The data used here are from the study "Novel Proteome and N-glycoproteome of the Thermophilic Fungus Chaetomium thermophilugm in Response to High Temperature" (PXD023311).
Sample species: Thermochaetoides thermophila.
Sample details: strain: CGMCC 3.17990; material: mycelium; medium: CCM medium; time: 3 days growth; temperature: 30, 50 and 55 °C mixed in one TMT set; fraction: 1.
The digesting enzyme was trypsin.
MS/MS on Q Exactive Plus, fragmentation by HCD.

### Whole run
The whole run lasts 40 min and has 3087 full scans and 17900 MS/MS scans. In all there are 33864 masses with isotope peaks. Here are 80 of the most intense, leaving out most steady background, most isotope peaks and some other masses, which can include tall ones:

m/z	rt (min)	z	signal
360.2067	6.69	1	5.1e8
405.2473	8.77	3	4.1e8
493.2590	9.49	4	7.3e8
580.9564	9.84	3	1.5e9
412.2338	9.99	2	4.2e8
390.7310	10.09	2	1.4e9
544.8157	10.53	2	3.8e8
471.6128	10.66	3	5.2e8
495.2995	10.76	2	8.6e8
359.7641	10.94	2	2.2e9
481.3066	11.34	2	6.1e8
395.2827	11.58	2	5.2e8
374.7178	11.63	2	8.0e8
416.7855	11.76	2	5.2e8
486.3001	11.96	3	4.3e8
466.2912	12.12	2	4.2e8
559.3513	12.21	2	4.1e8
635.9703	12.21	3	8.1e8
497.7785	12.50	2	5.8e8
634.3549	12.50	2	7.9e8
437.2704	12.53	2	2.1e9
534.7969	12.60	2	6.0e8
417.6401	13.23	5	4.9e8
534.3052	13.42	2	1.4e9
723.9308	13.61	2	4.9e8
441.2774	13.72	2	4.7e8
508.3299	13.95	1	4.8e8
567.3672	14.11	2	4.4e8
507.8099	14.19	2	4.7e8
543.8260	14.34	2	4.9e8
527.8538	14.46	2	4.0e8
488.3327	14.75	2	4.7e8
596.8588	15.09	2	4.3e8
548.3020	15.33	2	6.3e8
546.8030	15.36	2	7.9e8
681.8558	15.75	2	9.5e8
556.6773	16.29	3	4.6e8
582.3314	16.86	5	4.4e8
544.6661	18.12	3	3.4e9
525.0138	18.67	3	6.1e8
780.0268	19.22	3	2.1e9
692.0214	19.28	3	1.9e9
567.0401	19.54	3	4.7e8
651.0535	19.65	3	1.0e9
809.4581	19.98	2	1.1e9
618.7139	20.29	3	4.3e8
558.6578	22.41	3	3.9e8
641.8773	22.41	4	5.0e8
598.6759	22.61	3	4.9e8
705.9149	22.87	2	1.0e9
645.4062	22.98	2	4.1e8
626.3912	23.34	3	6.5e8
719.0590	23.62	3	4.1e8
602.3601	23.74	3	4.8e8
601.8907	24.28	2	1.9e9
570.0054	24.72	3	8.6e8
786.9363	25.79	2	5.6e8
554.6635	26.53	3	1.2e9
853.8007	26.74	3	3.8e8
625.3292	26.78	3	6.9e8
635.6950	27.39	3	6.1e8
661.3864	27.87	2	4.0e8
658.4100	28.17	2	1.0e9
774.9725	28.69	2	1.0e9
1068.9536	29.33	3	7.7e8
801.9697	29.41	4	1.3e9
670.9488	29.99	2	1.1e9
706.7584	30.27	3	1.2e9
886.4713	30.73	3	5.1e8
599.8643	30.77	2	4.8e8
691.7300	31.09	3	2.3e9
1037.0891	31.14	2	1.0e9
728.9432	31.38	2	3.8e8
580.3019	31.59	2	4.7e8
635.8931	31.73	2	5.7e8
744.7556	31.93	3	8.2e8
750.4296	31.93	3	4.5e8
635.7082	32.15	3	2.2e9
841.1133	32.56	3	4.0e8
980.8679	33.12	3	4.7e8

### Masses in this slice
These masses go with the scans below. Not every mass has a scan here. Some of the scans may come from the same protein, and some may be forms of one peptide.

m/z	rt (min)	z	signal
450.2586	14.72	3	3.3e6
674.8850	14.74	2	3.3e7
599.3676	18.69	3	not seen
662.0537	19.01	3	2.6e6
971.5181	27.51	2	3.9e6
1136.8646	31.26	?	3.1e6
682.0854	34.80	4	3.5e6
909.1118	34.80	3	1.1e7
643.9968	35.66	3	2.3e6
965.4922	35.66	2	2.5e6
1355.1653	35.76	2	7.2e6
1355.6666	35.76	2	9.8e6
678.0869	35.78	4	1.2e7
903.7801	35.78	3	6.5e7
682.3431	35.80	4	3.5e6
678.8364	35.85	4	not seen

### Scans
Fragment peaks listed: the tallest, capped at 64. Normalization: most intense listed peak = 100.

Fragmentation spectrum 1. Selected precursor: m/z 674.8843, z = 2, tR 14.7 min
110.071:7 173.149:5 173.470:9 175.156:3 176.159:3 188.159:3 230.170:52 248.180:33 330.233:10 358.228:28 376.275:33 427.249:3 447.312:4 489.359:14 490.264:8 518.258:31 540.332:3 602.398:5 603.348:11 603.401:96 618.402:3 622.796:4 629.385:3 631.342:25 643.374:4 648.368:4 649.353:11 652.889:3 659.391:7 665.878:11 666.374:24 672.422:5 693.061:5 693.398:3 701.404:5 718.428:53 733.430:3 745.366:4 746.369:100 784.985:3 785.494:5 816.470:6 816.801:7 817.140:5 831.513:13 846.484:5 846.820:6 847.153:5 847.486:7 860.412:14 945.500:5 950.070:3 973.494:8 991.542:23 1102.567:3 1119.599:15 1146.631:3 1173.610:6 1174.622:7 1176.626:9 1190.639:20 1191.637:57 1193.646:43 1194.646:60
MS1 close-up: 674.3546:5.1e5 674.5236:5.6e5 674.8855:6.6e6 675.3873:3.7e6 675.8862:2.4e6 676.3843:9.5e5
Candidates, best first:
#1 [+229.1629]-QC[+57.0215]IN[+0.9840]NLK[+229.1629], probability 0.99
Source protein: Uncharacterized protein (CTHT_0059590, G0SET0, Chaetomium thermophilum)
Annotation:
cleaved tag 230.17
a1 330.23
b1 358.23
y1 376.28
y2 489.36
a2 490.26
b2 518.26
a3 603.35
y3 603.40
b3 631.34
precursor-H2O^2 665.88
precursor-NH3^2 666.37
y4-NH3 701.40
y4 718.43
b4 746.37
y5 831.51
b5 860.41
a6 945.50
b6 973.49
y6 991.54

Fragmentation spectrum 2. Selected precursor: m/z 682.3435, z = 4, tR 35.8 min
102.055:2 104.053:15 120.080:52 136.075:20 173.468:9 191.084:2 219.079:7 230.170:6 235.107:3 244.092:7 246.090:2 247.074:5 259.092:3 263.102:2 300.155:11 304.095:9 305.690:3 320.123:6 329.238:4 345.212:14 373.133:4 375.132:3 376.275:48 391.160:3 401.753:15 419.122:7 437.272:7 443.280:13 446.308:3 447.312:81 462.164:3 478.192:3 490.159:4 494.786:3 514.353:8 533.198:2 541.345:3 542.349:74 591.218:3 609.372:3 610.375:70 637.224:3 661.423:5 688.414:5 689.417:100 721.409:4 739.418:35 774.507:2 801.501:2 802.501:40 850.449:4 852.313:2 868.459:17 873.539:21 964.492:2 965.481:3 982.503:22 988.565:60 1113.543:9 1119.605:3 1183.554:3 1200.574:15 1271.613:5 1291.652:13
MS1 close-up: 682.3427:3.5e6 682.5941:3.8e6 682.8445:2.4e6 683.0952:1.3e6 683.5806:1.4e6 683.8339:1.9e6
Candidates, best first:
#1 [+229.1629]-VNVFLADM[+15.9949]GDFASMNEEYAK[+229.1629] with an M+1 precursor, probability 0.85
Source protein: Uncharacterized protein (CTHT_0059590, G0SET0, Chaetomium thermophilum)
Annotation:
imm E 102.06
imm M 104.05
imm F 120.08
imm Y 136.08
internal SM-CO 191.08
internal SM 219.08
cleaved tag 230.17
internal YA 235.11
internal NE 244.09
internal MN 246.09
internal EE 259.09
internal DF 263.10
internal LAD 300.16
y3^2 305.69
internal GDF 320.12
b1 329.24
internal NEE 373.13
internal MNE 375.13
y1 376.28
internal GDFA 391.16
b2 443.28
y2 447.31
internal SMNE 462.16
a3 514.35
b3 542.35
y3 610.38
a4 661.42
b4 689.42
y4-H2O 721.41
y4 739.42
a5 774.51
b5 802.50
y5-H2O 850.45
y5 868.46
b6 873.54
y6-H2O 964.49
y6-NH3 965.48
y6 982.50
b7 988.57
y7 1113.54
y8-NH3 1183.55
y8 1200.57
y9 1271.61

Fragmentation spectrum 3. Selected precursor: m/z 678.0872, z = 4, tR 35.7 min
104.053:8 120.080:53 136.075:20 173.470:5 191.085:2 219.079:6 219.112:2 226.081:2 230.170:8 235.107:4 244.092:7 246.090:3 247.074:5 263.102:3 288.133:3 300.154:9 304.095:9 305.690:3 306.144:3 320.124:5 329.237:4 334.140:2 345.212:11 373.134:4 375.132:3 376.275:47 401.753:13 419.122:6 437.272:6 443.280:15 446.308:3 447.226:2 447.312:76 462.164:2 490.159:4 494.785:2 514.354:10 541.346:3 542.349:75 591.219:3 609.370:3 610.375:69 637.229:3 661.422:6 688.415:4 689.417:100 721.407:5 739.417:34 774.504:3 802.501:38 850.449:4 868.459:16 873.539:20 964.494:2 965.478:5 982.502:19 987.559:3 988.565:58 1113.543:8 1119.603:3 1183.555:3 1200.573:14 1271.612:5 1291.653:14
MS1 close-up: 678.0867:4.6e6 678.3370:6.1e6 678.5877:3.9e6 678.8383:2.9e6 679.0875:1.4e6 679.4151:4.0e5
Candidates, best first:
#1 [+229.1629]-VNVFLADMGDFASMNEEYAK[+229.1629], probability 0.99
Source protein: Uncharacterized protein (CTHT_0059590, G0SET0, Chaetomium thermophilum)
Annotation:
imm M 104.05
imm F 120.08
imm Y 136.08
internal SM-CO 191.09
internal SM 219.08
internal FA 219.11
internal NE-H2O 226.08
cleaved tag 230.17
internal YA 235.11
internal NE 244.09
internal MN 246.09
internal DM 247.07
internal DF 263.10
internal FAS-H2O 288.13
internal LAD 300.15
internal DMG 304.10
y3^2 305.69
internal FAS 306.14
internal GDF 320.12
b1 329.24
internal DFA 334.14
internal NEE 373.13
internal MNE 375.13
y1 376.28
internal DMGD 419.12
b2 443.28
internal FLAD 447.23
y2 447.31
internal SMNE 462.16
a3 514.35
b3 542.35
y3 610.38
a4 661.42
b4 689.42
y4-H2O 721.41
y4 739.42
a5 774.50
b5 802.50
y5-H2O 850.45
y5 868.46
b6 873.54
y6-H2O 964.49
y6-NH3 965.48
y6 982.50
b7 988.57
y7 1113.54
b8 1119.60
y8-NH3 1183.56
y8 1200.57
y9 1271.61
b10 1291.65

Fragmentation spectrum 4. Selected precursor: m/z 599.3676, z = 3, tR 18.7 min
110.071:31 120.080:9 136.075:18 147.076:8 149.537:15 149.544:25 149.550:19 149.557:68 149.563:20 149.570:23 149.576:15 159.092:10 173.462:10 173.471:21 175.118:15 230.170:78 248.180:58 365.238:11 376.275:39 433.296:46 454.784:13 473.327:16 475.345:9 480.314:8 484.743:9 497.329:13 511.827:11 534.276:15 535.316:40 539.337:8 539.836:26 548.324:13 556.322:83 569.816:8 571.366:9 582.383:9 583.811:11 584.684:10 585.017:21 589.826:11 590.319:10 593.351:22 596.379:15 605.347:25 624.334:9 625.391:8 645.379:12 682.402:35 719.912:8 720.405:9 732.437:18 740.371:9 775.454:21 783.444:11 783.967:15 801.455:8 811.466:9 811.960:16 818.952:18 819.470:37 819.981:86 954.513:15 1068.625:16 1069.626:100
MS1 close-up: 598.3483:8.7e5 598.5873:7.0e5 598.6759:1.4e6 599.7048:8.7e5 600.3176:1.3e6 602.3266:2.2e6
Candidates, best first:
#1 [+229.1629]-YK[+229.1629]ASLGLGN[+0.9840]GK[+229.1629], probability 0.99
Source protein: Rho GDP-dissociation inhibitor-like protein (CTHT_0036910, G0S7N0, Chaetomium thermophilum)
Annotation:
imm Y 136.08
cleaved tag 230.17
a1 365.24
y1 376.28
y2 433.30
b4^2 454.78
b6^2 539.84
y3 548.32
b7^2 596.38
y4 605.35
b9^2 682.40
y6 775.45

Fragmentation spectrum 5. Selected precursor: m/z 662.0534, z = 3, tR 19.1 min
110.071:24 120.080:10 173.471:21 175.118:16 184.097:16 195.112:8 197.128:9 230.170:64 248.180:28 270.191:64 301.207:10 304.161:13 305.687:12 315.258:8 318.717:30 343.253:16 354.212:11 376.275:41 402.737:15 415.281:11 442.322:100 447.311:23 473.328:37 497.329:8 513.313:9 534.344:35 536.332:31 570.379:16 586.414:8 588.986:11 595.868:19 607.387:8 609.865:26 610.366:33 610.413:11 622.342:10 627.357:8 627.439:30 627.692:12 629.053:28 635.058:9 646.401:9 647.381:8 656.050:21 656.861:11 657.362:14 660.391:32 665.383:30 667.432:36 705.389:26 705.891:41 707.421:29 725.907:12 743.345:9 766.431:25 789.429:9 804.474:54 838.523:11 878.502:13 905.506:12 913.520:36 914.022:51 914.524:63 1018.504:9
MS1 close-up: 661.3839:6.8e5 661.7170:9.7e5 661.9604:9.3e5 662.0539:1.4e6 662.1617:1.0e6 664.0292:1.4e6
Candidates, best first:
#1 [+229.1629]-IK[+229.1629]EGANFTMSAK[+229.1629], probability 0.99
Source protein: Rho GDP-dissociation inhibitor-like protein (CTHT_0036910, G0S7N0, Chaetomium thermophilum)
Annotation:
imm F 120.08
cleaved tag 230.17
a1 315.26
b1 343.25
y1 376.28
b3^2 415.28
y2 447.31
y3 534.34
b6^2 536.33
b7^2 609.87
b7^2 M+1 610.37
precursor-H2O^3 656.05
b8^2 660.39
y4 665.38
b9^2 725.91
y5 766.43

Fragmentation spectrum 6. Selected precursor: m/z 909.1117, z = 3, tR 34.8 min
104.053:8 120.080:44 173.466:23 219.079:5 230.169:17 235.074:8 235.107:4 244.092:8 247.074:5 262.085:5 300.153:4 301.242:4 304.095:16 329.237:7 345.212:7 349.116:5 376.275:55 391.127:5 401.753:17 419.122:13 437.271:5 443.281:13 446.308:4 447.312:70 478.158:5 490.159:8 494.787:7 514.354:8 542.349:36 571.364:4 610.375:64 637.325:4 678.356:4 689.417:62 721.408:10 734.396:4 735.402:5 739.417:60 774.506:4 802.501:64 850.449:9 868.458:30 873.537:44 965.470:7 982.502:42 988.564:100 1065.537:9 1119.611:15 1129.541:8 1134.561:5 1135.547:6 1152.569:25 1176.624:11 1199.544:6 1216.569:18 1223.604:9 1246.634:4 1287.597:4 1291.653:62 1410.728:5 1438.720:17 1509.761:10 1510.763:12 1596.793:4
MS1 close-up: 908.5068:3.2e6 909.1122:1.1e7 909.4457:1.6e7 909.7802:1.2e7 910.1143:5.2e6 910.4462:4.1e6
Against scan 3, this peptide measures about 15.99 Da heavier. Shared peaks include scan 3's b8, b10, y1, y2, y3, y4, y5 and y6. Shifted by that mass: that scan's y7 to 1129.54, y8 to 1216.57, y9 to 1287.60.
Candidates, best first:
#1 [+229.1629]-VNVFLADMGDFASM[+15.9949]NEEYAK[+229.1629], probability 0.99
Source protein: Uncharacterized protein (CTHT_0059590, G0SET0, Chaetomium thermophilum)
Annotation:
imm M 104.05
imm F 120.08
internal DM-CO 219.08
cleaved tag 230.17
internal SM[+15.9949] 235.07
internal YA 235.11
internal NE 244.09
internal DM 247.07
internal M[+15.9949]N 262.09
internal LAD 300.15
a1 301.24
internal DMG 304.10
b1 329.24
internal SM[+15.9949]N 349.12
y1 376.28
internal M[+15.9949]NE 391.13
internal DMGD 419.12
b2 443.28
y2 447.31
internal SM[+15.9949]NE 478.16
a3 514.35
b3 542.35
y3 610.38
b4 689.42
y4-H2O 721.41
y4 739.42
a5 774.51
b5 802.50
y5-H2O 850.45
y5 868.46
b6 873.54
y6-NH3 965.47
y6 982.50
b7 988.56
y7-CH4SO 1065.54
b8 1119.61
y7 1129.54
y8-CH4SO 1152.57
b9 1176.62
y8-NH3 1199.54
y8 1216.57
y9-CH4SO 1223.60
y9 1287.60
b10 1291.65
a11 1410.73
b11 1438.72
b12 1509.76
b12 M+1 1510.76
b13 1596.79

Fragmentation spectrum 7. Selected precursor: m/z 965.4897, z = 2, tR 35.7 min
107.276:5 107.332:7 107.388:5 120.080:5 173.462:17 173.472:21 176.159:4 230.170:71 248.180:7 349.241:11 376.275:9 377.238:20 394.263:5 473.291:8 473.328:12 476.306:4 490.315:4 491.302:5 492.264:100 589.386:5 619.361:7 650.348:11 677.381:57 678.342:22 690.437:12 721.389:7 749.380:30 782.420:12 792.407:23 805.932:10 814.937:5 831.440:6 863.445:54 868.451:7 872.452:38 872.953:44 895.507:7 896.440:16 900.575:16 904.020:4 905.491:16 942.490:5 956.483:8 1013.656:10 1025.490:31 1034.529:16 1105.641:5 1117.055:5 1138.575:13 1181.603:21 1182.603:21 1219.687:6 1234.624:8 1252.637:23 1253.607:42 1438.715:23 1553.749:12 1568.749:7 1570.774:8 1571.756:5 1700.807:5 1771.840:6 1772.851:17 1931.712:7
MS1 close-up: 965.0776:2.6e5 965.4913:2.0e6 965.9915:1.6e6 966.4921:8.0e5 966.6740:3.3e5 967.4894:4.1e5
Candidates, best first:
#1 [+229.1629]-FDWAFEIDK[+229.1629]DW, probability 0.99
Source protein: Rho GDP-dissociation inhibitor-like protein (CTHT_0036910, G0S7N0, Chaetomium thermophilum)
Annotation:
imm F 120.08
cleaved tag 230.17
a1 349.24
b1 377.24
internal DK[+229.1629] 473.29
b2 492.26
a3 650.35
y3 677.38
b3 678.34
a4 721.39
b4 749.38
y4 792.41
b9^2 805.93
b10^2 863.45
a5 868.45
b5 896.44
y5 905.49
precursor-H2O^2 956.48
b6 1025.49
y6 1034.53
b7 1138.58
y7 1181.60
y7 M+1 1182.60
y8-H2O 1234.62
y8 1252.64
b8 1253.61
y9 1438.72
y10 1553.75
Looks chimeric with: [+229.1629]-FVLTPIIIQEGSFGGPILYENK[+229.1629] (3+), giving y1 376.28, b2 476.31, y2 490.32, b3 589.39, y3 619.36, b4 690.44, y4 782.42, y5 895.51, b6 900.58, b7 1013.66, y7 1105.64, y9 1219.69

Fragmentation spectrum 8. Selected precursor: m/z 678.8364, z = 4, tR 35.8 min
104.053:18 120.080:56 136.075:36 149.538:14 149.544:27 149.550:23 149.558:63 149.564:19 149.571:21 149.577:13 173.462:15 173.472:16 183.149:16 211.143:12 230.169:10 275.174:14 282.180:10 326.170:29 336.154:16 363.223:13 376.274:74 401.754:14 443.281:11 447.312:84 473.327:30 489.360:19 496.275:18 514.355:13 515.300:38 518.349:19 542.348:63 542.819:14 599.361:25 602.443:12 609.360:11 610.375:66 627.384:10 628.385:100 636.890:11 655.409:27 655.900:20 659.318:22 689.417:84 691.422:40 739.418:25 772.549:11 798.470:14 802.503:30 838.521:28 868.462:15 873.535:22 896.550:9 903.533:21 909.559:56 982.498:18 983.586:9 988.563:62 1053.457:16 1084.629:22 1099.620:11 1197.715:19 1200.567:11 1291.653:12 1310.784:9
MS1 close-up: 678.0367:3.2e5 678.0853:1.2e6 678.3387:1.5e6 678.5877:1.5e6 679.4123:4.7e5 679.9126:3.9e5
Candidates, best first:
#1 [+229.1629]-VNVFLADMGDFASMNEEYAK[+229.1629] with an M+3 precursor, probability 0.98
Source protein: Uncharacterized protein (CTHT_0059590, G0SET0, Chaetomium thermophilum)
Annotation:
imm M 104.05
imm F 120.08
imm Y 136.08
cleaved tag 230.17
y1 376.27
b2 443.28
y2 447.31
a3 514.36
b3 542.35
y3 610.38
b4 689.42
y4 739.42
b5 802.50
y5 868.46
b6 873.54
y6 982.50
b7 988.56
y8 1200.57
b10 1291.65

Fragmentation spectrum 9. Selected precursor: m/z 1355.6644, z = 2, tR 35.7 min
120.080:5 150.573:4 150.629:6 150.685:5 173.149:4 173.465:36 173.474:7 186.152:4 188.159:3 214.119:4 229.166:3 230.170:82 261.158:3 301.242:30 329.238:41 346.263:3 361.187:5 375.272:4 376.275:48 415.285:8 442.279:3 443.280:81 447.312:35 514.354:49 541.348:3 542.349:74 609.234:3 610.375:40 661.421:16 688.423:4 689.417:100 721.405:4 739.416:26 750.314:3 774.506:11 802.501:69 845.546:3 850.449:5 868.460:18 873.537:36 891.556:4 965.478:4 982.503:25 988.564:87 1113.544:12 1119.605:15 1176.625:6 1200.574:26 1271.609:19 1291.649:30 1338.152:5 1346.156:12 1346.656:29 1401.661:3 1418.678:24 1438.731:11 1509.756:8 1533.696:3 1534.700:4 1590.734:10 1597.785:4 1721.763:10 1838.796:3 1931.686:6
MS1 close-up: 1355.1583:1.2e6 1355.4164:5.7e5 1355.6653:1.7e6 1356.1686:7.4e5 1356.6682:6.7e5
Candidates, best first:
#1 [+229.1629]-VNVFLADMGDFASMNEEYAK[+229.1629] with an M+1 precursor, probability 0.99
Source protein: Uncharacterized protein (CTHT_0059590, G0SET0, Chaetomium thermophilum)
Annotation:
imm F 120.08
internal NV 214.12
cleaved tag 230.17
internal FL 261.16
a1 301.24
b1 329.24
internal NVF 361.19
y1 376.28
a2 415.29
b2 443.28
y2 447.31
a3 514.35
b3 542.35
y3 610.38
a4 661.42
b4 689.42
y4-H2O 721.41
y4 739.42
a5 774.51
b5 802.50
a6 845.55
y5-H2O 850.45
y5 868.46
b6 873.54
y6-NH3 965.48
y6 982.50
b7 988.56
y7 1113.54
b8 1119.61
b9 1176.63
y8 1200.57
y9 1271.61
b10 1291.65
precursor-H2O^2 1346.16
precursor-NH3^2 1346.66
y10-NH3 1401.66
y10 1418.68
b11 1438.73
b12 1509.76
y11 1533.70
y11 M+1 1534.70
y12 1590.73
y13 1721.76

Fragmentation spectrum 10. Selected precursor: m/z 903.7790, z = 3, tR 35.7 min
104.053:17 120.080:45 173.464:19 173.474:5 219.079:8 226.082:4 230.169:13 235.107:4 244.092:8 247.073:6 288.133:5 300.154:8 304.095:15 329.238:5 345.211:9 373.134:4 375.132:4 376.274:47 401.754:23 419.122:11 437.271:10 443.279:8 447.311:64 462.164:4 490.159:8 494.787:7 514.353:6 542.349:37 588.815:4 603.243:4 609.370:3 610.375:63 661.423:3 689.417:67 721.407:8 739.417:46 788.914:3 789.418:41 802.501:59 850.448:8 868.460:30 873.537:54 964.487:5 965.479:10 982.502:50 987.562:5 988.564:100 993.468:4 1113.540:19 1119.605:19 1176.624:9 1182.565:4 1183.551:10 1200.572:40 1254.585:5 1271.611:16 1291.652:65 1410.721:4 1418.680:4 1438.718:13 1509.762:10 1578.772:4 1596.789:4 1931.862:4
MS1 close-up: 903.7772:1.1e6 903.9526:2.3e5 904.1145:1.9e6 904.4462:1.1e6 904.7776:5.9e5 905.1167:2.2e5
The same neutral mass as scan 3, in a different charge state and at about the same time. Recurring here: scan 3's y2, y3, y4, y5, y6, y7, y8 and y9.
Candidates, best first:
#1 [+229.1629]-VNVFLADMGDFASMNEEYAK[+229.1629], probability 0.99
Source protein: Uncharacterized protein (CTHT_0059590, G0SET0, Chaetomium thermophilum)
Annotation:
imm M 104.05
imm F 120.08
internal SM 219.08
internal NE-H2O 226.08
cleaved tag 230.17
internal YA 235.11
internal NE 244.09
internal DM 247.07
internal LAD 300.15
internal DMG 304.10
b1 329.24
internal NEE 373.13
internal MNE 375.13
y1 376.27
internal DMGD 419.12
b2 443.28
y2 447.31
internal SMNE 462.16
a3 514.35
b3 542.35
y3 610.38
a4 661.42
b4 689.42
y4-H2O 721.41
y4 739.42
b5 802.50
y5-H2O 850.45
y5 868.46
b6 873.54
y6-H2O 964.49
y6-NH3 965.48
y6 982.50
b7 988.56
y7 1113.54
b8 1119.61
b9 1176.62
y8-H2O 1182.57
y8-NH3 1183.55
y8 1200.57
y9-NH3 1254.59
y9 1271.61
b10 1291.65
a11 1410.72
y10 1418.68
b11 1438.72
b12 1509.76
b13-H2O 1578.77
b13 1596.79

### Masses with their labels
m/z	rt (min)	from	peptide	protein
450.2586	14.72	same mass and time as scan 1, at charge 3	[+229.1629]-QC[+57.0215]IN[+0.9840]NLK[+229.1629]	Uncharacterized protein (G0SET0)
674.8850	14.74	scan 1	[+229.1629]-QC[+57.0215]IN[+0.9840]NLK[+229.1629]	Uncharacterized protein (G0SET0)
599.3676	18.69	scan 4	[+229.1629]-YK[+229.1629]ASLGLGN[+0.9840]GK[+229.1629]	Rho GDP-dissociation inhibitor-like protein (G0S7N0)
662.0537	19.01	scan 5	[+229.1629]-IK[+229.1629]EGANFTMSAK[+229.1629]	Rho GDP-dissociation inhibitor-like protein (G0S7N0)
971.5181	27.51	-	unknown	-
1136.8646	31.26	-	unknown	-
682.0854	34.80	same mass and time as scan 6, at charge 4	[+229.1629]-VNVFLADMGDFASM[+15.9949]NEEYAK[+229.1629]	Uncharacterized protein (G0SET0)
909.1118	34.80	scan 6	[+229.1629]-VNVFLADMGDFASM[+15.9949]NEEYAK[+229.1629]	Uncharacterized protein (G0SET0)
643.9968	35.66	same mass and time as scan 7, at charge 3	[+229.1629]-FDWAFEIDK[+229.1629]DW	Rho GDP-dissociation inhibitor-like protein (G0S7N0)
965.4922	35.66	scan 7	[+229.1629]-FDWAFEIDK[+229.1629]DW	Rho GDP-dissociation inhibitor-like protein (G0S7N0)
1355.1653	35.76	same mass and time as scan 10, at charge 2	[+229.1629]-VNVFLADMGDFASMNEEYAK[+229.1629]	Uncharacterized protein (G0SET0)
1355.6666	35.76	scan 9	[+229.1629]-VNVFLADMGDFASMNEEYAK[+229.1629] with an M+1 precursor	Uncharacterized protein (G0SET0)
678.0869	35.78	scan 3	[+229.1629]-VNVFLADMGDFASMNEEYAK[+229.1629]	Uncharacterized protein (G0SET0)
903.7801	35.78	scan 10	[+229.1629]-VNVFLADMGDFASMNEEYAK[+229.1629]	Uncharacterized protein (G0SET0)
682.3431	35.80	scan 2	[+229.1629]-VNVFLADM[+15.9949]GDFASMNEEYAK[+229.1629] with an M+1 precursor	Uncharacterized protein (G0SET0)
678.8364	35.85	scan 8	[+229.1629]-VNVFLADMGDFASMNEEYAK[+229.1629] with an M+3 precursor	Uncharacterized protein (G0SET0)

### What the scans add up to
- Scans 1, 2, 3, 6, 8, 9 and 10: 2 peptides of Uncharacterized protein (CTHT_0059590, G0SET0, Chaetomium thermophilum). These scans cover residues 53-59 and 75-94 of its 264 residues.
- Scans 4, 5 and 7: 3 peptides of Rho GDP-dissociation inhibitor-like protein (CTHT_0036910, G0S7N0, Chaetomium thermophilum). These scans cover residues 66-76, 122-133 and 215-225 of its 225 residues.